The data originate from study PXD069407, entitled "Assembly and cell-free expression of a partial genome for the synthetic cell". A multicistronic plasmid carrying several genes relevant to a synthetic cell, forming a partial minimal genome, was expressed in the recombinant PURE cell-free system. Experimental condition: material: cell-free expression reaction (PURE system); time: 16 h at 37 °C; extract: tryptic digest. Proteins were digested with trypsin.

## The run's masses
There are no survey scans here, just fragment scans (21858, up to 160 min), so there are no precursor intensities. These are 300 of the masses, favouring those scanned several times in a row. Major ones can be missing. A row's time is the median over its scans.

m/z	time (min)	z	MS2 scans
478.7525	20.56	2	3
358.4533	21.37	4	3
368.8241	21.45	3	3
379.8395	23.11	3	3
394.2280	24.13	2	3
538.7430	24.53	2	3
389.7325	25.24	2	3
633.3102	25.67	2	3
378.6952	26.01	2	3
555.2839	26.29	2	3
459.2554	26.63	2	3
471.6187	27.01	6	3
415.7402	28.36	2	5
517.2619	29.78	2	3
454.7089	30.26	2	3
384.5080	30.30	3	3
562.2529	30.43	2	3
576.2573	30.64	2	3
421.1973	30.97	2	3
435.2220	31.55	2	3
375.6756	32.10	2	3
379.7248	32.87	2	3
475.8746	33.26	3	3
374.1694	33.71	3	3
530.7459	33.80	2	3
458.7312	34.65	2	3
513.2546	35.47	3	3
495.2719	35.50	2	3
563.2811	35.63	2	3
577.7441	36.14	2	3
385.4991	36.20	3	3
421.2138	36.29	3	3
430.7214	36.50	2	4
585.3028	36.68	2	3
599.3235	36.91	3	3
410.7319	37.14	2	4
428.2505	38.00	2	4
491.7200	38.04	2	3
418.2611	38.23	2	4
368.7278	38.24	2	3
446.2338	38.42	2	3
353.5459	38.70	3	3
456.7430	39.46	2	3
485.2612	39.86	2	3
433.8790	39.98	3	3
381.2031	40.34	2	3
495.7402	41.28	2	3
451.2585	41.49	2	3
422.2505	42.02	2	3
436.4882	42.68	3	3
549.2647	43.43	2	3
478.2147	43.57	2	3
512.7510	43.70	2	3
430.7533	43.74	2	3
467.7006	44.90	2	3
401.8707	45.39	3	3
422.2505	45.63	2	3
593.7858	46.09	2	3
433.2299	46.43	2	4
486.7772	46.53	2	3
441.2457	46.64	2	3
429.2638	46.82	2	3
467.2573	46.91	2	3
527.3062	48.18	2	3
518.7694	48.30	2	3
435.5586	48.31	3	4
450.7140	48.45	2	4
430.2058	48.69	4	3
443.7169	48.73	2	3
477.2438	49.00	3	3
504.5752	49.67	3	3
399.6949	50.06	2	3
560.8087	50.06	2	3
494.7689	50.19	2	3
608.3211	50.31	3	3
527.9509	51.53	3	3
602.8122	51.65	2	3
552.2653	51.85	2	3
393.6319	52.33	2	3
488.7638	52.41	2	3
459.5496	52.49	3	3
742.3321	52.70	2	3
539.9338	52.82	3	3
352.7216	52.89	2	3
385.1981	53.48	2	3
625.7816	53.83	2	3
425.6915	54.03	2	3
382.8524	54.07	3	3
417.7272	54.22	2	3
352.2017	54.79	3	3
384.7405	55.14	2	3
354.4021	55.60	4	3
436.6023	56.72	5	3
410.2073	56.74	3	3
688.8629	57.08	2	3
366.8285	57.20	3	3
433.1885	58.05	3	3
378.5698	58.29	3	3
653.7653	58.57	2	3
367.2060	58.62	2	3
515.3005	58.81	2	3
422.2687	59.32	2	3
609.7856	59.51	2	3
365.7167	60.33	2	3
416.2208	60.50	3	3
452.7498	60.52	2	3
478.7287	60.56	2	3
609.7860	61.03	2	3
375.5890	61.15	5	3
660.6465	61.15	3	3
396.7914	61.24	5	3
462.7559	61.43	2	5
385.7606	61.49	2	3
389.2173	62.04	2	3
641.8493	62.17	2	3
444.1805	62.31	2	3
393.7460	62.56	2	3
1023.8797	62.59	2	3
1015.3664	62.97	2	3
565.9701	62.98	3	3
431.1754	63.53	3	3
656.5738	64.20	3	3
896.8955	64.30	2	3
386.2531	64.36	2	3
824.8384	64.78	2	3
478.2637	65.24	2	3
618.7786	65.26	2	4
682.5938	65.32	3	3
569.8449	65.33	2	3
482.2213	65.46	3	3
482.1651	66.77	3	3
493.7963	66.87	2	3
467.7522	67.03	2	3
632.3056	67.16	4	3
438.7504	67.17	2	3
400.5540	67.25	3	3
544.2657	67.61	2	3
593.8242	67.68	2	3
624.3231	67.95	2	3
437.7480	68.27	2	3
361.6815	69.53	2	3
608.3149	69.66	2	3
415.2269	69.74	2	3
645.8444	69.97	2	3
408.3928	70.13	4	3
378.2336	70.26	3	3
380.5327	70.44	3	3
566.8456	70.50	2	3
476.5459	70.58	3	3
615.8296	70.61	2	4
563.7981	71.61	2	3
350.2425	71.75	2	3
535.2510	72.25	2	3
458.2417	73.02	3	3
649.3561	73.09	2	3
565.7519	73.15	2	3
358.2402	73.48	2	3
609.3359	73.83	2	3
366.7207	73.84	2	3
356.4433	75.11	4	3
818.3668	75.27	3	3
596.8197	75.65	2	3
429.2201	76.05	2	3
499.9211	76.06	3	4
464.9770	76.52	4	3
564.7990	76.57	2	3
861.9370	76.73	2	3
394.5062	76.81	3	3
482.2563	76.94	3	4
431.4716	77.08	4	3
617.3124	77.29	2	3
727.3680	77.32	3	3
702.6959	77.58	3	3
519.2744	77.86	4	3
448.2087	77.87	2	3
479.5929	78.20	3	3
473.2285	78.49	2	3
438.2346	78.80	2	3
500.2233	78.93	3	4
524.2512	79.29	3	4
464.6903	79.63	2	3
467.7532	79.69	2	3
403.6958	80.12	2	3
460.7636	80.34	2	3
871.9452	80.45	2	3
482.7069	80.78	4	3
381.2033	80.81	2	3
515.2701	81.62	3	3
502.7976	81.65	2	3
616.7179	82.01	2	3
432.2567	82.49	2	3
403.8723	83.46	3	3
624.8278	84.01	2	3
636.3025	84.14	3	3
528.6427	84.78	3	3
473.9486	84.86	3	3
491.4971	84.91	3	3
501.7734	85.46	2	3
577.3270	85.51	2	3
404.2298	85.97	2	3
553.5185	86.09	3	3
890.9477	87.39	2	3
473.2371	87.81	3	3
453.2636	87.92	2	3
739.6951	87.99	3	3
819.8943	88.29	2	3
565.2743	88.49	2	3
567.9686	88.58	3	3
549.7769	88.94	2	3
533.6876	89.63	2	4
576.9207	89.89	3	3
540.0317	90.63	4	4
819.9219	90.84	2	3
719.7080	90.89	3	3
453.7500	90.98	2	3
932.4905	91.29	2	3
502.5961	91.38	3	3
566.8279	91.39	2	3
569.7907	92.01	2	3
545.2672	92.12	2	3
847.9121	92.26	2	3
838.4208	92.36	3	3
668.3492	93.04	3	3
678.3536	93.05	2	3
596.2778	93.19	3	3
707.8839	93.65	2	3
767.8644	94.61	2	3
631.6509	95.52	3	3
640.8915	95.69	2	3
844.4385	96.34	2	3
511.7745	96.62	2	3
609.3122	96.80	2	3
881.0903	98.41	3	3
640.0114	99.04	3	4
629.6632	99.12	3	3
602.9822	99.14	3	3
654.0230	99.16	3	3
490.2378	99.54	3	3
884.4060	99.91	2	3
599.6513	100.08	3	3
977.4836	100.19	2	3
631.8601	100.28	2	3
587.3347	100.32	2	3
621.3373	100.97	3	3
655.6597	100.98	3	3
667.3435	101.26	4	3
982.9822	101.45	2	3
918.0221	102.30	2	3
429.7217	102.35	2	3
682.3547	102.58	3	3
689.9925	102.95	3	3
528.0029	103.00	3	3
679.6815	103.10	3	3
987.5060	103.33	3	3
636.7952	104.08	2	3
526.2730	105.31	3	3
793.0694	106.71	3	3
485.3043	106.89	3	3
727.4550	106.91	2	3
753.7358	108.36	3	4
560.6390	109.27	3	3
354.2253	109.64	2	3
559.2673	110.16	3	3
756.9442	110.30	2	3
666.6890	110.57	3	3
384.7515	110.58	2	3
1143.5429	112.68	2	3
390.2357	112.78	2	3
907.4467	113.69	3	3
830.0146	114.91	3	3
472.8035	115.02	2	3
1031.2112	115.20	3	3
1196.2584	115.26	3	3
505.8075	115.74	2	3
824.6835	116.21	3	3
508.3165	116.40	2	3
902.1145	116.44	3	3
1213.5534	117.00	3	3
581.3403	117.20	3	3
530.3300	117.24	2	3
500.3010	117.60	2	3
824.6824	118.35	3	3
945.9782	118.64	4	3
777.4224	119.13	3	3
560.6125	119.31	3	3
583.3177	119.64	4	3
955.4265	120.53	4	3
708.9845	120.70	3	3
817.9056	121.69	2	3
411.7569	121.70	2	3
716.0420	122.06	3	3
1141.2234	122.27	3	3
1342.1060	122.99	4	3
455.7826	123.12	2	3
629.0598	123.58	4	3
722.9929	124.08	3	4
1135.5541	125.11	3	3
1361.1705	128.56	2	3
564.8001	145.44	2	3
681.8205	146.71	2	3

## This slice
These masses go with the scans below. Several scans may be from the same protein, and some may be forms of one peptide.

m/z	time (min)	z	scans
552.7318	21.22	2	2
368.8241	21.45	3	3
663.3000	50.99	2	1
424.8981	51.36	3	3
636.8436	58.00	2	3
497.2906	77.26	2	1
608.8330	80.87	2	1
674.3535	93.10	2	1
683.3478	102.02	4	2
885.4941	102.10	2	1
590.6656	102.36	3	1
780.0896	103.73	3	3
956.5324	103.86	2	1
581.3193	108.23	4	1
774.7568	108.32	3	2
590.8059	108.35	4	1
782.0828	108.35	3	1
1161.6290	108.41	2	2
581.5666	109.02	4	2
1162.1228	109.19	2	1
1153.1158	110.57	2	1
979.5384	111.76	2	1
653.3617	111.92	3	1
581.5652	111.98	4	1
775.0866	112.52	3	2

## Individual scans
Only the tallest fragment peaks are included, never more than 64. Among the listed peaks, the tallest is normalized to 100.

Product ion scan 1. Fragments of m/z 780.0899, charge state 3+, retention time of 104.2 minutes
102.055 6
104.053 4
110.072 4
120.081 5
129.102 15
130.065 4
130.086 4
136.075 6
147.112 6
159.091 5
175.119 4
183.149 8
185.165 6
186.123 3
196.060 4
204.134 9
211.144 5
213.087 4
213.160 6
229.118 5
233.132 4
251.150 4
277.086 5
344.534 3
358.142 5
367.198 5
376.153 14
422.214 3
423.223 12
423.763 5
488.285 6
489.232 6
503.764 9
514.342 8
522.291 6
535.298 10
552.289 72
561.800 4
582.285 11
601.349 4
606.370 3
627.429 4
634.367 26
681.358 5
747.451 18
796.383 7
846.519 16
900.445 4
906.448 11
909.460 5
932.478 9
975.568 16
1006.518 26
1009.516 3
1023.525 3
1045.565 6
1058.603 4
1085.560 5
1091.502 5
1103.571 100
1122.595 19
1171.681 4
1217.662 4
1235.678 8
ID: LHNGLVIVEM(+15.99)LPPIDVSQYGK, 99%
From: 1-acyl-sn-glycerol-3-phosphate acyltransferase (plsC, P26647, Escherichia coli)
Peak labels:
102.055 imm(E)
104.053 imm(M)
110.072 imm(H)
129.102 y(1)-H2O
130.086 y(1)-NH3
136.075 imm(Y)
147.112 y(1)
183.149 internal LP-CO
185.165 internal LV-CO
186.123 y(2)-H2O
204.134 y(2)
211.144 internal LP
213.160 internal LV
229.118 internal VE
251.150 b(2)
277.086 internal EM(+15.99)
358.142 internal VEM(+15.99)-H2O
367.198 y(3)
376.153 internal VEM(+15.99)
422.214 b(4)
423.223 internal PPID
423.763 b(8)++
488.285 b(9)++
503.764 y(9)++
522.291 internal PPIDV
535.298 b(5)
552.289 y(10)++
561.800 b(10)++
582.285 y(5)
606.370 a(6)
634.367 b(6)
681.358 y(6)
747.451 b(7)
796.383 y(7)
846.519 b(8)
909.460 y(8)
975.568 b(9)
1006.518 y(9)
1058.603 b(10)-CH4SO
1085.560 y(10)-H2O
1103.571 y(10)
1122.595 b(10)
1171.681 b(11)-CH4SO
1217.662 b(11)-H2O
1235.678 b(11)

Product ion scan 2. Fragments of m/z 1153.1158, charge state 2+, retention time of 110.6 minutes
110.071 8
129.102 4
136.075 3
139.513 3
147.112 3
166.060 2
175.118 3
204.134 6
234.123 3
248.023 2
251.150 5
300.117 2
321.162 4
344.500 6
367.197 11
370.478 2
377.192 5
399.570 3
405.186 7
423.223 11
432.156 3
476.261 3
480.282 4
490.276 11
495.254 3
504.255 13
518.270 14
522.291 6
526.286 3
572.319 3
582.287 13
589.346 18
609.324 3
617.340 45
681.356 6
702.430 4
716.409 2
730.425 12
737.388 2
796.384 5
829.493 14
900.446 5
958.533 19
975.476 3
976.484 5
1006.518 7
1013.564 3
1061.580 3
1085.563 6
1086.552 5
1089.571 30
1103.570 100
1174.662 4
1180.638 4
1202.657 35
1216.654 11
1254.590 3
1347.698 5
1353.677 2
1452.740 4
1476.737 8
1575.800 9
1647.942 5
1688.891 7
Relative to scan 1, this peptide measures about 33.03 Da lighter. Shared peaks include scan 1's y(1), y(2), y(3), y(5), y(6), y(7), y(9) and y(10). Moved by the same mass: scan 1's b(10) to 1089.571, b(11) to 1202.657.
ID: LHN(-17.03)GLVIVEMLPPIDVSQYGK, 70%
From: 1-acyl-sn-glycerol-3-phosphate acyltransferase (plsC, P26647, Escherichia coli), if the peptide is right
Peak labels:
110.071 imm(H)
129.102 y(1)-H2O
136.075 imm(Y)
147.112 y(1)
204.134 y(2)
251.150 b(2)
367.197 y(3)
377.192 a(4)
405.186 b(4)
423.223 internal PPID
490.276 a(5)
495.254 y(4)
518.270 b(5)
522.291 internal PPIDV
582.287 y(5)
589.346 a(6)
609.324 internal PPIDVS
617.340 b(6)
681.356 y(6)
702.430 a(7)
730.425 b(7)
796.384 y(7)
829.493 b(8)
958.533 b(9)
1006.518 y(9)
1061.580 a(10)
1085.563 y(10)-H2O
1086.552 y(10)-NH3
1089.571 b(10)
1103.570 y(10)
1174.662 a(11)
1202.657 b(11)
1216.654 y(11)
1347.698 y(12)
1476.737 y(13)
1575.800 y(14)
1688.891 y(15)

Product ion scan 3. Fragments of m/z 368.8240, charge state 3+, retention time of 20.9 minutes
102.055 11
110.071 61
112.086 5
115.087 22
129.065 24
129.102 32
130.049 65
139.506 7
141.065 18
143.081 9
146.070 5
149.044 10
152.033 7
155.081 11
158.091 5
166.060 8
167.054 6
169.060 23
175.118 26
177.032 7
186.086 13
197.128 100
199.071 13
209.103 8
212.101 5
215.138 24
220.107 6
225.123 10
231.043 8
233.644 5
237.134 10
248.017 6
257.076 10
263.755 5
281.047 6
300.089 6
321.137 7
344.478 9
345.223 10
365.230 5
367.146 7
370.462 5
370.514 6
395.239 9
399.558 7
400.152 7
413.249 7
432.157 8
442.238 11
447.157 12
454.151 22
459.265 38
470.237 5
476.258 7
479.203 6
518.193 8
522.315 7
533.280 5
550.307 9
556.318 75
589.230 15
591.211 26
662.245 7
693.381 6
ID: no reliable match

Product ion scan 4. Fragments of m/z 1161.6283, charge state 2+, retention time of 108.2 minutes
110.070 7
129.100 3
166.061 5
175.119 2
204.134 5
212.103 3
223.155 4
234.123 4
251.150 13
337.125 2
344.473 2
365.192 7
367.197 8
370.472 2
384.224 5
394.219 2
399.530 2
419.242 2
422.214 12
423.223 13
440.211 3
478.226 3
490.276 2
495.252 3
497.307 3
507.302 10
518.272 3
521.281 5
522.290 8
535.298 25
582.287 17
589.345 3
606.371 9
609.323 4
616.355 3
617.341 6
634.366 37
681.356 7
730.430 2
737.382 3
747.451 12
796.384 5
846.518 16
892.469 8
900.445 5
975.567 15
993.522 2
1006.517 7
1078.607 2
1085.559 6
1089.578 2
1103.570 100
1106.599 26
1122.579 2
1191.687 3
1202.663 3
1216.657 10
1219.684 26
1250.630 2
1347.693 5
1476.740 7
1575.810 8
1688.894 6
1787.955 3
Relative to scan 1, the neutral mass is about 16.01 Da lighter. Shared peaks include scan 1's b(9), y(2), y(3), y(5), y(6), y(7), y(9) and y(10). Shifted by that mass: that scan's b(10) to 1106.599, b(11) to 1219.684.
ID: LHNGLVIVEMLPPIDVSQYGK, 99%
From: 1-acyl-sn-glycerol-3-phosphate acyltransferase (plsC, P26647, Escherichia coli)
Peak labels:
110.070 imm(H)
204.134 y(2)
223.155 a(2)
251.150 b(2)
365.192 b(3)
367.197 y(3)
384.224 internal NGLV
394.219 a(4)
422.214 b(4)
423.223 internal PPID
478.226 y(4)-NH3
495.252 y(4)
507.302 a(5)
518.272 b(5)-NH3
522.290 internal PPIDV
535.298 b(5)
582.287 y(5)
606.371 a(6)
609.323 internal PPIDVS
616.355 b(6)-H2O
617.341 b(6)-NH3
634.366 b(6)
681.356 y(6)
730.430 b(7)-NH3
747.451 b(7)
796.384 y(7)
846.518 b(8)
975.567 b(9)
1006.517 y(9)
1078.607 a(10)
1085.559 y(10)-H2O
1089.578 b(10)-NH3
1103.570 y(10)
1106.599 b(10)
1191.687 a(11)
1202.663 b(11)-NH3
1216.657 y(11)
1219.684 b(11)
1347.693 y(12)
1476.740 y(13)
1575.810 y(14)
1688.894 y(15)
1787.955 y(16)

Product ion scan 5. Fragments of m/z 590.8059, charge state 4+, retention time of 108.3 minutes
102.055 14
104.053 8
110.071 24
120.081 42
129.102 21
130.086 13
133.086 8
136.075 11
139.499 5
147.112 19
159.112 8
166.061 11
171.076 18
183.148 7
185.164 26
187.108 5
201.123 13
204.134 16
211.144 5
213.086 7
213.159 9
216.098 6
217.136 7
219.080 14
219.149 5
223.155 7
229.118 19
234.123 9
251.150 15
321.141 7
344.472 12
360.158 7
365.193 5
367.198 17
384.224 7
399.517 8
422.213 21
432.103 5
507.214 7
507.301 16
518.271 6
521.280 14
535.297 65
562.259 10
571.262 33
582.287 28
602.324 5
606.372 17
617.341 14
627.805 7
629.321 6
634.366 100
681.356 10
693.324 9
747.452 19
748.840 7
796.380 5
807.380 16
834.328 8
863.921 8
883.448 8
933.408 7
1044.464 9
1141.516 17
Relative to scan 4, this peptide measures about 37.95 Da heavier. The peaks in common include scan 4's b(4), b(5), b(6), b(7), y(2), y(3), y(5) and y(6). Moved by the same mass: that scan's y(7) to 834.328, y(9) to 1044.464, y(10) to 1141.516.
ID: LHNGLVIVEMLPPIDVSQYGK plus a calcium ion in place of two protons (+37.947 Da), site not determined, 90%
From: 1-acyl-sn-glycerol-3-phosphate acyltransferase (plsC, P26647, Escherichia coli)
Peak labels:
102.055 imm(E)
104.053 imm(M)
110.071 imm(H)
129.102 y(1)-H2O
130.086 y(1)-NH3
136.075 imm(Y)
147.112 y(1)
183.148 internal LP-CO
185.164 internal LV-CO
187.108 y(2)-NH3
201.123 internal VE-CO
204.134 y(2)
211.144 internal LP
213.159 internal LV
216.098 internal SQ
223.155 a(2)
229.118 internal VE
251.150 b(2)
360.158 internal VEM
365.193 b(3)
367.198 y(3)
384.224 internal NGLV
422.213 b(4)
507.301 a(5)
518.271 b(5)-NH3
535.297 b(5)
562.259 y(10)-H2O++
571.262 y(10)++
582.287 y(5)
606.372 a(6)
617.341 b(6)-NH3
627.805 y(11)++
634.366 b(6)
681.356 y(6)
693.324 y(12)++
747.452 b(7)
748.840 y(13)-H2O++
807.380 y(14)++
834.328 y(7)
863.921 y(15)++
1044.464 y(9)
1141.516 y(10)

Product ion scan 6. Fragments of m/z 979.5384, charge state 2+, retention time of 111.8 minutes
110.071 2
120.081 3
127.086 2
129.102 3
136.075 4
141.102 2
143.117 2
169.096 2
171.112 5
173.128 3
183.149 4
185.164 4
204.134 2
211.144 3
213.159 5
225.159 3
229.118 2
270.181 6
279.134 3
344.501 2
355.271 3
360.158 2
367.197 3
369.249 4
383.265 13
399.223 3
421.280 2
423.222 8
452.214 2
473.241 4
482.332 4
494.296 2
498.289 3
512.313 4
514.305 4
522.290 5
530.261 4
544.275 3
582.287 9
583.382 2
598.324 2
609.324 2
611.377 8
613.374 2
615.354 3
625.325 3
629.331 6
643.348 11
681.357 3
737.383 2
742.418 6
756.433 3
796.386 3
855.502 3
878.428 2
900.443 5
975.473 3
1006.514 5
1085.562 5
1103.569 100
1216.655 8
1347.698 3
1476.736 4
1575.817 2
Relative to scan 4, the neutral mass is about 364.18 Da lighter. Recurring here: that scan's y(6), y(7), y(9), y(10), y(11), y(12), y(13) and y(14). Moved by the same mass: that scan's b(5) to 171.112 (b(2) here), b(6) to 270.181 (b(3) here), b(7) to 383.265 (b(4) here), b(8) to 482.332 (b(5) here), b(9) to 611.377 (b(6) here).
ID: GLVIVEMLPPIDVSQYGK, 99%
From: 1-acyl-sn-glycerol-3-phosphate acyltransferase (plsC, P26647, Escherichia coli)
Peak labels:
129.102 y(1)-H2O
136.075 imm(Y)
143.117 a(2)
171.112 b(2)
183.149 internal LP-CO
185.164 internal LV-CO
204.134 y(2)
211.144 internal LP
213.159 internal LV
229.118 internal VE
270.181 b(3)
355.271 a(4)
360.158 internal VEM
367.197 y(3)
383.265 b(4)
421.280 internal LPPI
423.222 internal PPID
473.241 internal IVEM
482.332 b(5)
522.290 internal PPIDV
582.287 y(5)
583.382 a(6)
609.324 internal PPIDVS
611.377 b(6)
681.357 y(6)
742.418 b(7)
796.386 y(7)
855.502 b(8)
1006.514 y(9)
1085.562 y(10)-H2O
1103.569 y(10)
1216.655 y(11)
1347.698 y(12)
1476.736 y(13)
1575.817 y(14)

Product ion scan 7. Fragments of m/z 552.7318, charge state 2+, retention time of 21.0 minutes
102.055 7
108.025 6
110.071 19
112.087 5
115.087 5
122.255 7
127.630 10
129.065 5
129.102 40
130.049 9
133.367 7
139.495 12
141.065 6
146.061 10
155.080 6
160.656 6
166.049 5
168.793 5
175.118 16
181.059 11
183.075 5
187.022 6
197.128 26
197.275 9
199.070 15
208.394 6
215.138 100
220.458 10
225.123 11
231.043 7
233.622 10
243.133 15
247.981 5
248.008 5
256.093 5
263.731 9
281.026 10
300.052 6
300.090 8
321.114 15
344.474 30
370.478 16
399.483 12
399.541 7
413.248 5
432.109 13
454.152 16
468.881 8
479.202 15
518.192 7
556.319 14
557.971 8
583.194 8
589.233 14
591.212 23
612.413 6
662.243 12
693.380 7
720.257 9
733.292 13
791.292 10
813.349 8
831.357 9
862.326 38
ID: ELAAHC(+305.07)R, 90%
From: 1-acyl-sn-glycerol-3-phosphate acyltransferase (plsC, P26647, Escherichia coli)
Peak labels:
102.055 a(1)
110.071 imm(H)
112.087 imm(R-NH3)
175.118 y(1)
215.138 a(2)
225.123 b(2)-H2O
243.133 b(2)
583.194 y(2)
720.257 y(3)
791.292 y(4)
862.326 y(5)

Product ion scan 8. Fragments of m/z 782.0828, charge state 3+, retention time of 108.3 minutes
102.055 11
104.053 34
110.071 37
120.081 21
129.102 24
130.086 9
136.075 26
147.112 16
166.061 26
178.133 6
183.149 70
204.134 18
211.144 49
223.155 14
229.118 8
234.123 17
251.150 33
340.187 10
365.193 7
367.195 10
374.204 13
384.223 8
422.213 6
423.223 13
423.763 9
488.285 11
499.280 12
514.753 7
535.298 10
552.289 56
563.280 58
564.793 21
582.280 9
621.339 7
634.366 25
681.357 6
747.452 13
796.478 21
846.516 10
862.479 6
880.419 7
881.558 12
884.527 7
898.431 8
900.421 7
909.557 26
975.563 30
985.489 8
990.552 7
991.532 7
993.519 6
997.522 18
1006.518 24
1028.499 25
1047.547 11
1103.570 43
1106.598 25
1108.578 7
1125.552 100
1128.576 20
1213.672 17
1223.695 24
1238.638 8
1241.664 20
Compared with scan 4, this peptide measures about 21.98 Da heavier. The peaks in common include scan 4's b(6), b(7), b(8), b(9), b(10), y(2), y(3) and y(6). Shifted by that mass: scan 4's y(9) to 1028.499, y(10) to 1125.552, y(11) to 1238.638.
ID: LHNGLVIVEMLPPIDVSQYGK with a sodium ion in place of a proton (+21.982 Da) (unlocalised), 90%
From: 1-acyl-sn-glycerol-3-phosphate acyltransferase (plsC, P26647, Escherichia coli)
Peak labels:
102.055 imm(E)
104.053 imm(M)
110.071 imm(H)
129.102 y(1)-H2O
130.086 y(1)-NH3
136.075 imm(Y)
147.112 y(1)
183.149 internal LP-CO
204.134 y(2)
211.144 internal LP
223.155 a(2)
229.118 internal VE
251.150 b(2)
365.193 b(3)
367.195 y(3)
384.223 internal NGLV
422.213 b(4)
423.763 b(8)++
488.285 b(9)++
514.753 y(9)++
535.298 b(5)
563.280 y(10)++
634.366 b(6)
681.357 y(6)
747.452 b(7)
846.516 b(8)
975.563 b(9)
1028.499 y(9)
1047.547 y(19)++
1106.598 b(10)
1125.552 y(10)
1238.638 y(11)

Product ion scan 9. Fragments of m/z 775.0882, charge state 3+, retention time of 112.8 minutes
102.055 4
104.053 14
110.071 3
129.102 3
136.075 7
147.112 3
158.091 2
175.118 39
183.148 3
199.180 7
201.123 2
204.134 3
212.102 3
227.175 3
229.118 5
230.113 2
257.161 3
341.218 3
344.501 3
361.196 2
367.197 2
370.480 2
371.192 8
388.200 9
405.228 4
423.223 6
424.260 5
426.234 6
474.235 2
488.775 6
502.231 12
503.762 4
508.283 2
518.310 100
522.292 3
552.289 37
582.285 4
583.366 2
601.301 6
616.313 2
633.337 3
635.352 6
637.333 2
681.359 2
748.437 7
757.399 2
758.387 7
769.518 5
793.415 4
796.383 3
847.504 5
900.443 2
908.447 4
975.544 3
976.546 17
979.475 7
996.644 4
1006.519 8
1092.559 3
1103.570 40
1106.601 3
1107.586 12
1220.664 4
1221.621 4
Relative to scan 4, this peptide measures about 1.00 Da heavier. The peaks in common include that scan's y(2), y(3), y(5), y(6), y(7), y(9) and y(10). Moved by the same mass: scan 4's b(6) to 635.352, b(7) to 748.437, b(8) to 847.504, b(9) to 976.546, b(10) to 1107.586.
ID: LHN(+0.98)GLVIVEMLPPIDVSQYGK, 90%
From: 1-acyl-sn-glycerol-3-phosphate acyltransferase (plsC, P26647, Escherichia coli)
Peak labels:
102.055 imm(E)
104.053 imm(M)
110.071 imm(H)
129.102 y(1)-H2O
136.075 imm(Y)
147.112 y(1)
204.134 y(2)
212.102 b(4)++
367.197 y(3)
423.223 internal PPID
424.260 b(8)++
488.775 b(9)++
503.762 y(9)++
522.292 internal PPIDV
552.289 y(10)++
582.285 y(5)
635.352 b(6)
681.359 y(6)
748.437 b(7)
796.383 y(7)
847.504 b(8)
976.546 b(9)
1006.519 y(9)
1103.570 y(10)
1107.586 b(10)
1220.664 b(11)

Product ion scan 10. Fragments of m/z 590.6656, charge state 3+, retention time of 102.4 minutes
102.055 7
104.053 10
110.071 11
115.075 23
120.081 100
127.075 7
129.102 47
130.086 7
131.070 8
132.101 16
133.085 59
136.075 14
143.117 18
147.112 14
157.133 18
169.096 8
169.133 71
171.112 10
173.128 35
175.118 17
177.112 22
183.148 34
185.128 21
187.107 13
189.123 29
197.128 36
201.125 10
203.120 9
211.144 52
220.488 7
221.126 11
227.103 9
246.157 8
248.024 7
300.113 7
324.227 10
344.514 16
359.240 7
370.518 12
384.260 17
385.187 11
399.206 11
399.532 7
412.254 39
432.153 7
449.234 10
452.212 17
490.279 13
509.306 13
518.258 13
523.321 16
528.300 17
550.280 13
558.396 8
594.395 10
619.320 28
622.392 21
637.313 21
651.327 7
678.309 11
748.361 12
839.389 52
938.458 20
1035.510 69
ID: IAAGVPIIPVCVSTTSNK, 99%
From: 1-acyl-sn-glycerol-3-phosphate acyltransferase (plsC, P26647, Escherichia coli)
Peak labels:
129.102 y(1)-H2O
130.086 y(1)-NH3
147.112 y(1)
157.133 a(2)
185.128 b(2)
324.227 internal PII
384.260 a(5)
399.206 internal PVCV
412.254 b(5)
449.234 y(4)
509.306 b(6)
518.258 y(10)++
550.280 y(5)
594.395 a(7)
622.392 b(7)
637.313 y(6)
839.389 y(8)
938.458 y(9)
1035.510 y(10)

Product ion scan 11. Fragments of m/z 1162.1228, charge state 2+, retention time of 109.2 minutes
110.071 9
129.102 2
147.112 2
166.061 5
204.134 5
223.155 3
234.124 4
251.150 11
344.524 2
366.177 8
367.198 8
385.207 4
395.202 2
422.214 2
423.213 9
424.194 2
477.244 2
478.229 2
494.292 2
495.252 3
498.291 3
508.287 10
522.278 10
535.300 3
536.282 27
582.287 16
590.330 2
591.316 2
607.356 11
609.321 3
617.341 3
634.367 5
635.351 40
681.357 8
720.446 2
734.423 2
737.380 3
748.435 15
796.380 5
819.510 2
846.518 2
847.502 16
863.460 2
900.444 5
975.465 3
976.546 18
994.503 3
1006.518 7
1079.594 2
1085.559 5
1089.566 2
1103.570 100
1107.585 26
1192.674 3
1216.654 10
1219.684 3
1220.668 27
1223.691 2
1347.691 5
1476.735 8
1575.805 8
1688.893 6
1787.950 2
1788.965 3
Same neutral mass as scan 9, at another charge, but 4 min earlier. Recurring here: that scan's y(1), y(2), y(3), y(5), y(6), y(7), y(9) and y(10).
ID: LHN(+0.98)GLVIVEMLPPIDVSQYGK, 98%
From: 1-acyl-sn-glycerol-3-phosphate acyltransferase (plsC, P26647, Escherichia coli)
Peak labels:
110.071 imm(H)
129.102 y(1)-H2O
147.112 y(1)
204.134 y(2)
223.155 a(2)
251.150 b(2)
366.177 b(3)
367.198 y(3)
385.207 internal N(+0.98)GLV
477.244 y(4)-H2O
478.229 y(4)-NH3
495.252 y(4)
508.287 a(5)
536.282 b(5)
582.287 y(5)
607.356 a(6)
609.321 internal PPIDVS
617.341 b(6)-H2O
635.351 b(6)
681.357 y(6)
748.435 b(7)
796.380 y(7)
819.510 a(8)
847.502 b(8)
976.546 b(9)
1006.518 y(9)
1079.594 a(10)
1085.559 y(10)-H2O
1089.566 b(10)-H2O
1103.570 y(10)
1107.585 b(10)
1192.674 a(11)
1216.654 y(11)
1220.668 b(11)
1347.691 y(12)
1476.735 y(13)
1575.805 y(14)
1688.893 y(15)
1787.950 y(16)
1788.965 y(16) isotope

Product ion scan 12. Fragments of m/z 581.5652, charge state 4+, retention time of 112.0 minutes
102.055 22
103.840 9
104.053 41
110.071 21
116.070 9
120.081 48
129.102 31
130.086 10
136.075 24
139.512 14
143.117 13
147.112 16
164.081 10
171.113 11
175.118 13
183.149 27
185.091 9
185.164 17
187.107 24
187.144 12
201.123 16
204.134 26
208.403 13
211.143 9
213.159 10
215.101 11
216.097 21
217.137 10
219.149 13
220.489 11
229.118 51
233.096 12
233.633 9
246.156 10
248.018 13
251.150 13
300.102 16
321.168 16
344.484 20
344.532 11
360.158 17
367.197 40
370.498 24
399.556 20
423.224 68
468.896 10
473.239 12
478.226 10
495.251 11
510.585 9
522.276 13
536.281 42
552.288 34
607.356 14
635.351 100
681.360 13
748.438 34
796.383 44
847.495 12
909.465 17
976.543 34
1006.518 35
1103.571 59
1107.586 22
The same neutral mass as scan 11, in a different charge state, but 3 min later. Shared peaks include that scan's y(1), y(2), y(3), y(4), y(6), y(7), y(9) and y(10).
ID: LHN(+0.98)GLVIVEMLPPIDVSQYGK, 95%
From: 1-acyl-sn-glycerol-3-phosphate acyltransferase (plsC, P26647, Escherichia coli)
Peak labels:
102.055 imm(E)
104.053 imm(M)
110.071 imm(H)
129.102 y(1)-H2O
130.086 y(1)-NH3
136.075 imm(Y)
143.117 internal GL-CO
147.112 y(1)
171.113 internal GL
183.149 internal LP-CO
185.164 internal LV-CO
187.107 y(2)-NH3
201.123 internal VE-CO
204.134 y(2)
211.143 internal LP
213.159 internal LV
215.101 internal DV
216.097 internal SQ
229.118 internal VE
251.150 b(2)
360.158 internal VEM
367.197 y(3)
423.224 internal PPID
473.239 internal IVEM
478.226 y(4)-NH3
495.251 y(4)
536.281 b(5)
552.288 y(10)++
607.356 a(6)
635.351 b(6)
681.360 y(6)
748.438 b(7)
796.383 y(7)
847.495 b(8)
909.465 y(8)
976.543 b(9)
1006.518 y(9)
1103.571 y(10)
1107.586 b(10)

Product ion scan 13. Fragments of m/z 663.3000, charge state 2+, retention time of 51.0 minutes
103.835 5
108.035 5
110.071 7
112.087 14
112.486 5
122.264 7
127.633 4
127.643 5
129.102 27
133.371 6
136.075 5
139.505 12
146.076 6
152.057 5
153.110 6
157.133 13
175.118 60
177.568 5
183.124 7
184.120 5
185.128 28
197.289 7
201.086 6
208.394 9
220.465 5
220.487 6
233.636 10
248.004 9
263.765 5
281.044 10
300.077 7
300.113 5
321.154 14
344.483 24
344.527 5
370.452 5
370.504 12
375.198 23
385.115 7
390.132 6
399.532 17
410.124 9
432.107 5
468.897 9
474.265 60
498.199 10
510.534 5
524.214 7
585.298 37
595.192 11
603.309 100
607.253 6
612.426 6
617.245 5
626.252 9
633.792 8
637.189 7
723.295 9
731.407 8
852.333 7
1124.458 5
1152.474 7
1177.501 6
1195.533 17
ID: IAELDKEVAER with an iron(III) ion in place of three protons (+52.911 Da) (unlocalised), 90%
From: 1-acyl-sn-glycerol-3-phosphate acyltransferase (plsC, P26647, Escherichia coli)
Peak labels:
112.087 imm(R-NH3)
157.133 a(2)
175.118 y(1)
185.128 b(2)
201.086 internal AE
375.198 y(3)
410.124 internal LD(+52.91)K
474.265 y(4)
498.199 y(8)-NH3++
585.298 y(5)-H2O
595.192 b(5)
603.309 y(5)
723.295 b(6)
731.407 y(6)
852.333 b(7)
1124.458 y(9)-NH3

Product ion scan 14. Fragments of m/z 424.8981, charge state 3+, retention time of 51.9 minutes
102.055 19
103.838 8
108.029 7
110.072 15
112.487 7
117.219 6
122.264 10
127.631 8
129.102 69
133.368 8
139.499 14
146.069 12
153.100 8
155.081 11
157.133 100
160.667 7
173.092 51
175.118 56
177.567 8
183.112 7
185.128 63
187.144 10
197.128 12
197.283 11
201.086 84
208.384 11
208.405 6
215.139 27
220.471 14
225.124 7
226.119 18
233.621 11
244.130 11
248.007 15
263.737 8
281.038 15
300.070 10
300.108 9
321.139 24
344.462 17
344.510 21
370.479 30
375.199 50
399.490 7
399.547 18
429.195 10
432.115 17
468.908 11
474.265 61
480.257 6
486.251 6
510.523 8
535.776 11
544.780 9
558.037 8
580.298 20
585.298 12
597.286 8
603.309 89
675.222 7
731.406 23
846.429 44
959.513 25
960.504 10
Relative to scan 13, this peptide measures about 52.91 Da lighter. The peaks in common include that scan's b(2), y(1), y(3), y(4), y(5) and y(6).
ID: IAELDKEVAER, 99%
From: 1-acyl-sn-glycerol-3-phosphate acyltransferase (plsC, P26647, Escherichia coli)
Peak labels:
102.055 imm(E)
157.133 a(2)
173.092 internal AE-CO
175.118 y(1)
185.128 b(2)
201.086 internal AE
244.130 internal DK
375.199 y(3)
429.195 internal AELD
474.265 y(4)
480.257 y(8)++
486.251 internal ELDK
535.776 y(9)-H2O++
544.780 y(9)++
580.298 y(10)++
585.298 y(5)-H2O
603.309 y(5)
731.406 y(6)
846.429 y(7)
959.513 y(8)

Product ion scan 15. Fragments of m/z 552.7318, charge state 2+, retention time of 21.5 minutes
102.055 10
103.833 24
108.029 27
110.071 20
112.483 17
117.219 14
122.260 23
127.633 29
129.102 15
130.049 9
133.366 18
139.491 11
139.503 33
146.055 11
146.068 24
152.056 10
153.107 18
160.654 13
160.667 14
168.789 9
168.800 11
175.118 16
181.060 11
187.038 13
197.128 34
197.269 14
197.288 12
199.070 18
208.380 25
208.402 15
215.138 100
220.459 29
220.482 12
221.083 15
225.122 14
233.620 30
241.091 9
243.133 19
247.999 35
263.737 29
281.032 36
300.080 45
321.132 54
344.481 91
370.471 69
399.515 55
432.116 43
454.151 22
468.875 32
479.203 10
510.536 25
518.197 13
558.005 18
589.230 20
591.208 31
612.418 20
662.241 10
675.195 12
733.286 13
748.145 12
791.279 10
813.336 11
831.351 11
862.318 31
ID: unidentified

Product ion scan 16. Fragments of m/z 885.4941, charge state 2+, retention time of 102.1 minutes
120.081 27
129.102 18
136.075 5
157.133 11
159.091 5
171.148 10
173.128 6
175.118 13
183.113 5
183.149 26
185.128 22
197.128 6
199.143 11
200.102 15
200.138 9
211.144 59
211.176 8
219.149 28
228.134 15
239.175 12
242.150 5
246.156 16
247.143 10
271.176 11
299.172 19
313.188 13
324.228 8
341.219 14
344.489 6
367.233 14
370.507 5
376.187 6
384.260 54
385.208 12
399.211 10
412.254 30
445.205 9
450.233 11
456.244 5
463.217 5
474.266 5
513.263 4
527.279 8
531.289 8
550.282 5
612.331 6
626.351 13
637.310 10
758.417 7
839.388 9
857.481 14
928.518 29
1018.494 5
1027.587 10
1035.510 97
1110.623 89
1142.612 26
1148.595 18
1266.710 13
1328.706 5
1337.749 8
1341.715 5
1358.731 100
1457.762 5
The same neutral mass as scan 10, in a different charge state and at about the same time. Recurring here: that scan's b(2), b(5), y(5), y(6), y(8) and y(10).
ID: IAAGVPIIPVCVSTTSNK, 90%
From: 1-acyl-sn-glycerol-3-phosphate acyltransferase (plsC, P26647, Escherichia coli)
Peak labels:
129.102 y(1)-H2O
157.133 a(2)
185.128 b(2)
200.102 internal AAG
228.134 internal AGV
299.172 internal AAGV
313.188 b(4)
324.228 internal PII
367.233 internal GVPI
384.260 a(5)
412.254 b(5)
550.282 y(5)
637.310 y(6)
839.388 y(8)
1018.494 y(10)-NH3
1035.510 y(10)
1148.595 y(11)
1341.715 y(13)-NH3
1358.731 y(13)

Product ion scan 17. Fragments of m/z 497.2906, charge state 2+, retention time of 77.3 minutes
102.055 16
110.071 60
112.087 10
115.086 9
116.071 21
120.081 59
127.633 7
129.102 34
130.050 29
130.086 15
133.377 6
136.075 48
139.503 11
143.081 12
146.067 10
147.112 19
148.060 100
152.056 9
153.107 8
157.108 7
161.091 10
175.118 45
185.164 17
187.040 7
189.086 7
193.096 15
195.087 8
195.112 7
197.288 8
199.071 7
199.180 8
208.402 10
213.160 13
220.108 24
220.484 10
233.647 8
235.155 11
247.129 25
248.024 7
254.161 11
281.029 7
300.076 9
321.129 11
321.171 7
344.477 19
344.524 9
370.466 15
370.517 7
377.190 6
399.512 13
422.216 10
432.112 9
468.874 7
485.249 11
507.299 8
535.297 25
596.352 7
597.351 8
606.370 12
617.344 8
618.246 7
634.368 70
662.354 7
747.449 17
Compared with scan 4, the neutral mass is about 1328.68 Da lighter. Recurring here: scan 4's b(4), b(5), b(6) and b(7). Shifted by that mass: that scan's y(13) to 148.060 (y(1) here), y(14) to 247.129 (y(2) here).
ID: LHNGLVIVE, 98%
From: 1-acyl-sn-glycerol-3-phosphate acyltransferase (plsC, P26647, Escherichia coli)
Peak labels:
102.055 imm(E)
110.071 imm(H)
130.050 y(1)-H2O
148.060 y(1)
247.129 y(2)
422.216 b(4)
535.297 b(5)
606.370 a(6)
617.344 b(6)-NH3
634.368 b(6)
747.449 b(7)

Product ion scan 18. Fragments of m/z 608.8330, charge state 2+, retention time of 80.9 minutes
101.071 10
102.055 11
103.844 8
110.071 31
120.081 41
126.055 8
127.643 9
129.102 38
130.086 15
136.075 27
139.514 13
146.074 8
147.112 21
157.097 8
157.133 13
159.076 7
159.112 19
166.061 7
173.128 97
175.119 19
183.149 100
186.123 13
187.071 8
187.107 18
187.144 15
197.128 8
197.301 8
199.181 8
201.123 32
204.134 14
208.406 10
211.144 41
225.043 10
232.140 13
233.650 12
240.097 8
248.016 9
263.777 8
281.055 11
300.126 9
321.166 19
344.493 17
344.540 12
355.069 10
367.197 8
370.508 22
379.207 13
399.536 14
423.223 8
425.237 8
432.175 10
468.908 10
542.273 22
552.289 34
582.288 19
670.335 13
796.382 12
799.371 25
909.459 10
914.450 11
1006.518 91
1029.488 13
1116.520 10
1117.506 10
Relative to scan 6, the neutral mass is about 741.41 Da lighter. The peaks in common include scan 6's y(2), y(3), y(5), y(7) and y(9).
ID: LPPIDVSQYGK, 99%
From: 1-acyl-sn-glycerol-3-phosphate acyltransferase (plsC, P26647, Escherichia coli)
Peak labels:
101.071 imm(Q)
129.102 y(1)-H2O
130.086 y(1)-NH3
136.075 imm(Y)
147.112 y(1)
183.149 a(2)
186.123 y(2)-H2O
187.107 y(2)-NH3
204.134 y(2)
211.144 b(2)
367.197 y(3)
423.223 internal PPID
425.237 internal PIDV
552.289 y(10)++
582.288 y(5)
796.382 y(7)
909.459 y(8)
1006.518 y(9)

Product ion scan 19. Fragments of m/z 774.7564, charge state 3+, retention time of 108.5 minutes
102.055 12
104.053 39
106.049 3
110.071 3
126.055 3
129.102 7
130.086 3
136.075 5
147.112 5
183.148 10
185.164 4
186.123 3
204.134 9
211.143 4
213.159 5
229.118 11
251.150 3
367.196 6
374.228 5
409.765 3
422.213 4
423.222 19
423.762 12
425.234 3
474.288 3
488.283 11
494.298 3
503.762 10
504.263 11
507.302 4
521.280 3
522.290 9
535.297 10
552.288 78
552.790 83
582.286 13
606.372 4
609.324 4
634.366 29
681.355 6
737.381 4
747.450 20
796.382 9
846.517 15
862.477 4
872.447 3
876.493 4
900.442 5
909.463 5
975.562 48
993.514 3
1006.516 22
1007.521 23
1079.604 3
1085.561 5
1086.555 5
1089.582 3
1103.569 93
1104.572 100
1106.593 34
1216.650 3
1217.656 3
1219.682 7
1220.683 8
The same neutral mass as scan 4, at another charge and at about the same time. Shared peaks include that scan's y(2), y(3), y(5), y(6), y(7), y(9), y(10) and y(11).
ID: LHNGLVIVEMLPPIDVSQYGK, 99%
From: 1-acyl-sn-glycerol-3-phosphate acyltransferase (plsC, P26647, Escherichia coli)
Peak labels:
102.055 imm(E)
104.053 imm(M)
110.071 imm(H)
129.102 y(1)-H2O
130.086 y(1)-NH3
136.075 imm(Y)
147.112 y(1)
183.148 internal LP-CO
185.164 internal LV-CO
186.123 y(2)-H2O
204.134 y(2)
211.143 internal LP
213.159 internal LV
229.118 internal VE
251.150 b(2)
367.196 y(3)
374.228 b(7)++
422.213 b(4)
423.222 internal PPID
423.762 b(8)++
488.283 b(9)++
503.762 y(9)++
504.263 y(9)++ isotope
507.302 a(5)
522.290 internal PPIDV
535.297 b(5)
552.288 y(10)++
552.790 y(10)++ isotope
582.286 y(5)
606.372 a(6)
609.324 internal PPIDVS
634.366 b(6)
681.355 y(6)
747.450 b(7)
796.382 y(7)
846.517 b(8)
862.477 b(16)-NH3++
909.463 y(8)
975.562 b(9)
1006.516 y(9)
1007.521 y(9) isotope
1085.561 y(10)-H2O
1086.555 y(10)-H2O isotope
1089.582 b(10)-NH3
1103.569 y(10)
1104.572 y(10) isotope
1106.593 b(10)
1216.650 y(11)
1217.656 y(11) isotope
1219.682 b(11)
1220.683 b(11) isotope

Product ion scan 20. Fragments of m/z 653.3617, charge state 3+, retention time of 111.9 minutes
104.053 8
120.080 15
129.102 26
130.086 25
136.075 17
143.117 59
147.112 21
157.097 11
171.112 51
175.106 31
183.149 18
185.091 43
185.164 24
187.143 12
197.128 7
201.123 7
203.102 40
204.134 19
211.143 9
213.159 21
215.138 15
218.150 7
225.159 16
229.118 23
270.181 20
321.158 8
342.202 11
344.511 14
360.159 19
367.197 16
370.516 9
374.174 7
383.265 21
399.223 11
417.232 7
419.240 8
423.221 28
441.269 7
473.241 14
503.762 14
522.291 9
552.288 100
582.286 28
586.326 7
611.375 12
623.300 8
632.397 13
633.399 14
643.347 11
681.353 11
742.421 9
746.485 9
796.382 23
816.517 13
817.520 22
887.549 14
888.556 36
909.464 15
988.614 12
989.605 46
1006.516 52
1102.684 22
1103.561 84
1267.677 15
The same neutral mass as scan 6, at another charge and at about the same time. The peaks in common include scan 6's b(7), y(2), y(3), y(5), y(6), y(7), y(9) and y(10).
ID: GLVIVEMLPPIDVSQYGK, 99%
From: 1-acyl-sn-glycerol-3-phosphate acyltransferase (plsC, P26647, Escherichia coli)
Peak labels:
104.053 imm(M)
129.102 y(1)-H2O
130.086 y(1)-NH3
136.075 imm(Y)
143.117 a(2)
147.112 y(1)
171.112 b(2)
183.149 internal LP-CO
185.164 internal LV-CO
201.123 internal VE-CO
204.134 y(2)
211.143 internal LP
213.159 internal LV
229.118 internal VE
270.181 b(3)
342.202 internal IVE
360.159 internal VEM
367.197 y(3)
374.174 internal EML
383.265 b(4)
423.221 internal PPID
441.269 internal VIVE
473.241 internal IVEM
503.762 y(9)++
522.291 internal PPIDV
552.288 y(10)++
582.286 y(5)
611.375 b(6)
681.353 y(6)
742.421 b(7)
796.382 y(7)
909.464 y(8)
1006.516 y(9)
1103.561 y(10)

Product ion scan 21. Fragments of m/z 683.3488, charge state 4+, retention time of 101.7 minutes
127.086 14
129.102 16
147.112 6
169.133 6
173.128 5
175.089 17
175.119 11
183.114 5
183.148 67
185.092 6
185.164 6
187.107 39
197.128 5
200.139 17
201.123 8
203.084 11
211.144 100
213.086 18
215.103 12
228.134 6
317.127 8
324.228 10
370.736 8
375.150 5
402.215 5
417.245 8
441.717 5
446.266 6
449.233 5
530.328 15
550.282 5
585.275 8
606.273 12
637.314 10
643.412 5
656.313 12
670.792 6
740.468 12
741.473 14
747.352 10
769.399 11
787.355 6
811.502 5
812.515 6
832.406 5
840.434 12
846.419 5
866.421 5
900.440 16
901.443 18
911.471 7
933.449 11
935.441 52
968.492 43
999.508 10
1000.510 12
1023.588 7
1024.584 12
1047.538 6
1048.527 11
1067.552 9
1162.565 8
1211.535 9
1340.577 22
Against scan 10, the neutral mass is about 960.39 Da heavier. The peaks in common include that scan's y(1), y(4), y(5) and y(6).
ID: TGAFHAAIAAGVPIIPVC(+305.07)VSTTSNK, 85%
From: 1-acyl-sn-glycerol-3-phosphate acyltransferase (plsC, P26647, Escherichia coli)
Peak labels:
129.102 y(1)-H2O
147.112 y(1)
228.134 internal AGV
324.228 internal PII
449.233 y(4)
550.282 y(5)
585.275 b(6)
637.314 y(6)
656.313 b(7)
670.792 y(10)++
769.399 b(8)
832.406 y(13)++
840.434 b(9)
901.443 y(15)-H2O++
911.471 b(10)
968.492 b(11)
1067.552 b(12)
1340.577 y(10)

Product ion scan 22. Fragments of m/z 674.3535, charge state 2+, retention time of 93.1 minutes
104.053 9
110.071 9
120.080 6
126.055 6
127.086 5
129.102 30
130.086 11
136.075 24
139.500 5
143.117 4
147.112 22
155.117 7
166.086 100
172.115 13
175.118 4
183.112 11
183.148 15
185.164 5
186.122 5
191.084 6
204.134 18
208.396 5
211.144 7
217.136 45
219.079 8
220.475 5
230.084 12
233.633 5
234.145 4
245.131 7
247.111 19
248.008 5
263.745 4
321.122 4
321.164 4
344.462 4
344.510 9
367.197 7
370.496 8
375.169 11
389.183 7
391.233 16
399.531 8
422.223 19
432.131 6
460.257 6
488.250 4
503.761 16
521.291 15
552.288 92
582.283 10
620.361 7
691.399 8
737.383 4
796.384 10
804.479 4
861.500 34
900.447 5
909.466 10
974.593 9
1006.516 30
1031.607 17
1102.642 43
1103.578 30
Compared with scan 18, the neutral mass is about 131.04 Da heavier. The peaks in common include that scan's y(1), y(2), y(3), y(5), y(7), y(8), y(9) and y(10)++.
ID: MLPPIDVSQYGK, 99%
From: 1-acyl-sn-glycerol-3-phosphate acyltransferase (plsC, P26647, Escherichia coli)
Peak labels:
104.053 imm(M)
129.102 y(1)-H2O
130.086 y(1)-NH3
136.075 imm(Y)
147.112 y(1)
186.122 y(2)-H2O
204.134 y(2)
217.136 a(2)
245.131 b(2)
367.197 y(3)
503.761 y(9)++
552.288 y(10)++
582.283 y(5)
796.384 y(7)
909.466 y(8)
1006.516 y(9)
1103.578 y(10)

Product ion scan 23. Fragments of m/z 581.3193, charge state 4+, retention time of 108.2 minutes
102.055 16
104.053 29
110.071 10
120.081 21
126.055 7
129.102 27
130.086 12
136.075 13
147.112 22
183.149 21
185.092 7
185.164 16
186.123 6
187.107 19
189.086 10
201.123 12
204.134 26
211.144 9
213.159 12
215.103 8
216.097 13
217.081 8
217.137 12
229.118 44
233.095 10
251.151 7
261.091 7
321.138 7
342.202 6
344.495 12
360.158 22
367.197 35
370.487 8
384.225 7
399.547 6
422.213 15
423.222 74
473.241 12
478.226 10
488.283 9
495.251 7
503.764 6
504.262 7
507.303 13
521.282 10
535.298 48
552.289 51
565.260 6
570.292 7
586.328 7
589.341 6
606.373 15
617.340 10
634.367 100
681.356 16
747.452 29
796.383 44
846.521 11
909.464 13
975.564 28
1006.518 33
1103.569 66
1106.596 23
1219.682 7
Same neutral mass as scan 19, at another charge and at about the same time. Shared peaks include scan 19's y(3), y(6), y(7), y(8), y(9), y(9)++, y(10) and y(10)++.
ID: LHNGLVIVEMLPPIDVSQYGK, 99%
From: 1-acyl-sn-glycerol-3-phosphate acyltransferase (plsC, P26647, Escherichia coli)
Peak labels:
102.055 imm(E)
104.053 imm(M)
110.071 imm(H)
129.102 y(1)-H2O
130.086 y(1)-NH3
136.075 imm(Y)
147.112 y(1)
183.149 internal LP-CO
185.164 internal LV-CO
186.123 y(2)-H2O
187.107 y(2)-NH3
201.123 internal VE-CO
204.134 y(2)
211.144 internal LP
213.159 internal LV
215.103 internal DV
216.097 internal SQ
229.118 internal VE
233.095 internal EM-CO
251.151 b(2)
261.091 internal EM
342.202 internal IVE
360.158 internal VEM
367.197 y(3)
384.225 internal NGLV
422.213 b(4)
423.222 internal PPID
473.241 internal IVEM
478.226 y(4)-NH3
488.283 b(9)++
495.251 y(4)
503.764 y(9)++
504.262 y(9)++ isotope
507.303 a(5)
535.298 b(5)
552.289 y(10)++
565.260 y(5)-NH3
606.373 a(6)
617.340 b(6)-NH3
634.367 b(6)
681.356 y(6)
747.452 b(7)
796.383 y(7)
846.521 b(8)
909.464 y(8)
975.564 b(9)
1006.518 y(9)
1103.569 y(10)
1106.596 b(10)
1219.682 b(11)

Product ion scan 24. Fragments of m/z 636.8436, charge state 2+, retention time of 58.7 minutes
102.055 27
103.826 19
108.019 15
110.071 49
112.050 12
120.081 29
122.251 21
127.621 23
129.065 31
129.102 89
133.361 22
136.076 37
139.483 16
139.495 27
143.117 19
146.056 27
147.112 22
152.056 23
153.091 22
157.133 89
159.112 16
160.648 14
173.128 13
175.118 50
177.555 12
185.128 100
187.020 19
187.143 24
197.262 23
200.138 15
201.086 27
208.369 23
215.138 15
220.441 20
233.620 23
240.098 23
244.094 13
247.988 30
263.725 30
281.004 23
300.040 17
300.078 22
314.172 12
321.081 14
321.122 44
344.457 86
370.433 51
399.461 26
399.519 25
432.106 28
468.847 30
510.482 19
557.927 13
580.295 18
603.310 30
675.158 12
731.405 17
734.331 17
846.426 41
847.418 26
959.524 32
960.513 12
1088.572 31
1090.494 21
Same neutral mass as scan 14, at another charge, but 7 min later. Recurring here: scan 14's b(2), y(1), y(5), y(6), y(7), y(8) and y(10)++.
ID: IAELDKEVAER, 99%
From: 1-acyl-sn-glycerol-3-phosphate acyltransferase (plsC, P26647, Escherichia coli)
Peak labels:
102.055 imm(E)
157.133 a(2)
175.118 y(1)
185.128 b(2)
314.172 b(3)
580.295 y(10)++
603.310 y(5)
731.405 y(6)
846.426 y(7)
959.524 y(8)
1088.572 y(9)

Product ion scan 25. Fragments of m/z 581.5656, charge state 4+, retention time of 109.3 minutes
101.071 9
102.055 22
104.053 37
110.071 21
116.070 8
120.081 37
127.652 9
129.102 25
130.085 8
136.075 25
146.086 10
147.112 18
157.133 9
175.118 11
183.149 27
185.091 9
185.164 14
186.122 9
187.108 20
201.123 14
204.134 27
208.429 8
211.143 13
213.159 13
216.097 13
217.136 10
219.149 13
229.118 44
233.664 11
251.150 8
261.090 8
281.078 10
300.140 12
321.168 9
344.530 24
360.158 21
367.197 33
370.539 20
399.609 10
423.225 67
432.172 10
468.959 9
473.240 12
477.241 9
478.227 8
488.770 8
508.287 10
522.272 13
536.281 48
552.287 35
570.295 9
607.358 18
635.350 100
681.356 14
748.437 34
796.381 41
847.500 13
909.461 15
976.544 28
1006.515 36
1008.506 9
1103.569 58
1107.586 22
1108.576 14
Same precursor as scan 12, but 3 min earlier. Shared peaks include that scan's y(2), y(3), y(6), y(7), y(8), y(9), y(10) and y(10)++.
ID: LHN(+0.98)GLVIVEMLPPIDVSQYGK, 95%
From: 1-acyl-sn-glycerol-3-phosphate acyltransferase (plsC, P26647, Escherichia coli)
Peak labels:
101.071 imm(Q)
102.055 imm(E)
104.053 imm(M)
110.071 imm(H)
129.102 y(1)-H2O
130.085 y(1)-NH3
136.075 imm(Y)
147.112 y(1)
183.149 internal LP-CO
185.164 internal LV-CO
186.122 y(2)-H2O
187.108 y(2)-NH3
201.123 internal VE-CO
204.134 y(2)
211.143 internal LP
213.159 internal LV
216.097 internal SQ
229.118 internal VE
251.150 b(2)
261.090 internal EM
360.158 internal VEM
367.197 y(3)
423.225 internal PPID
473.240 internal IVEM
477.241 y(4)-H2O
478.227 y(4)-NH3
488.770 b(9)++
508.287 a(5)
536.281 b(5)
552.287 y(10)++
607.358 a(6)
635.350 b(6)
681.356 y(6)
748.437 b(7)
796.381 y(7)
847.500 b(8)
909.461 y(8)
976.544 b(9)
1006.515 y(9)
1103.569 y(10)
1107.586 b(10)

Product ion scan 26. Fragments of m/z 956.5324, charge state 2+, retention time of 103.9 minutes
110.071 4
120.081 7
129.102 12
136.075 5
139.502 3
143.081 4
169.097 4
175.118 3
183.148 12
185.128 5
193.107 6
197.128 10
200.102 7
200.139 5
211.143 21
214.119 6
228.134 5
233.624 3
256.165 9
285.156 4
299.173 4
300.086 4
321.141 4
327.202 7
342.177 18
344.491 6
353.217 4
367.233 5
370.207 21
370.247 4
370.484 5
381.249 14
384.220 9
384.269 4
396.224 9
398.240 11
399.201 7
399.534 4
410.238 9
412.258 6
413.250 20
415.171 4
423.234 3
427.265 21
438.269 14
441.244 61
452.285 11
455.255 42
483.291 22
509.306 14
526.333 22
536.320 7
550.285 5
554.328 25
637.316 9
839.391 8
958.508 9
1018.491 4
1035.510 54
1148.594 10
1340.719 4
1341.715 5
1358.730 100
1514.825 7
Against scan 10, the neutral mass is about 142.08 Da heavier. Recurring here: scan 10's y(5), y(6), y(8) and y(10). Shifted by that mass: scan 10's b(2) to 327.202 (b(4) here), b(5) to 554.328 (b(7) here).
ID: AAIAAGVPIIPVCVSTTSNK, 99%
From: 1-acyl-sn-glycerol-3-phosphate acyltransferase (plsC, P26647, Escherichia coli)
Peak labels:
129.102 y(1)-H2O
143.081 b(2)
183.148 internal PI-CO
185.128 internal AI
197.128 internal VP
200.102 internal AAG
211.143 internal PI
228.134 internal AGV
256.165 b(3)
299.173 internal AAGV
327.202 b(4)
367.233 internal GVPI
370.247 a(5)
398.240 b(5)
427.265 a(6)
455.255 b(6)
526.333 a(7)
536.320 b(7)-H2O
550.285 y(5)
554.328 b(7)
637.316 y(6)
839.391 y(8)
1018.491 y(10)-NH3
1035.510 y(10)
1148.594 y(11)
1340.719 y(13)-H2O
1341.715 y(13)-NH3
1358.730 y(13)
1514.825 y(15)

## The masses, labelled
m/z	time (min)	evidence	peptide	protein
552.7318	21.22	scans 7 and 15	ELAAHC(+305.07)R	plsC
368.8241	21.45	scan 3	unknown	-
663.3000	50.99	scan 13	IAELDKEVAER, carrying an iron(III) ion in place of three protons (+52.911 Da) at an undetermined site	plsC
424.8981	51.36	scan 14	IAELDKEVAER	plsC
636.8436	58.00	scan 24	IAELDKEVAER	plsC
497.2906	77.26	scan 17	LHNGLVIVE	plsC
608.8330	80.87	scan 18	LPPIDVSQYGK	plsC
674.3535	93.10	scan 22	MLPPIDVSQYGK	plsC
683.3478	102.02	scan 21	TGAFHAAIAAGVPIIPVC(+305.07)VSTTSNK	plsC
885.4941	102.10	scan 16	IAAGVPIIPVCVSTTSNK	plsC
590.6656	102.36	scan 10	IAAGVPIIPVCVSTTSNK	plsC
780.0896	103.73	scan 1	LHNGLVIVEM(+15.99)LPPIDVSQYGK	plsC
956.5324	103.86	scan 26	AAIAAGVPIIPVCVSTTSNK	plsC
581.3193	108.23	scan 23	LHNGLVIVEMLPPIDVSQYGK	plsC
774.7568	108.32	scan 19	LHNGLVIVEMLPPIDVSQYGK	plsC
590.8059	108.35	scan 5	LHNGLVIVEMLPPIDVSQYGK with a calcium ion in place of two protons (+37.947 Da); the site is not settled	plsC
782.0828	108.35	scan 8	LHNGLVIVEMLPPIDVSQYGK and a sodium ion in place of a proton (+21.982 Da), position not fixed by the fragments	plsC
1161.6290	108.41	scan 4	LHNGLVIVEMLPPIDVSQYGK	plsC
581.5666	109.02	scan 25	LHN(+0.98)GLVIVEMLPPIDVSQYGK	plsC
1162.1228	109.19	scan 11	LHN(+0.98)GLVIVEMLPPIDVSQYGK	plsC
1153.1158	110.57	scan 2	LHN(-17.03)GLVIVEMLPPIDVSQYGK (uncertain)	plsC, if the peptide is right
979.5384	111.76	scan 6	GLVIVEMLPPIDVSQYGK	plsC
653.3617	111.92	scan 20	GLVIVEMLPPIDVSQYGK	plsC
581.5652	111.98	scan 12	LHN(+0.98)GLVIVEMLPPIDVSQYGK	plsC
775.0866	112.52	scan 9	LHN(+0.98)GLVIVEMLPPIDVSQYGK	plsC

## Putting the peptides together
- Scans 1, 4, 5, 6, 7, 8, 9, 10, 11, 12, 13, 14, 16, 17, 18, 19, 20, 21, 22, 23, 24, 25 and 26: 10 peptides of 1-acyl-sn-glycerol-3-phosphate acyltransferase (plsC, P26647, Escherichia coli). These scans cover residues 161-185, 191-211, 216-222 and 229-239 of its 245 residues. Scan 2 may belong here too.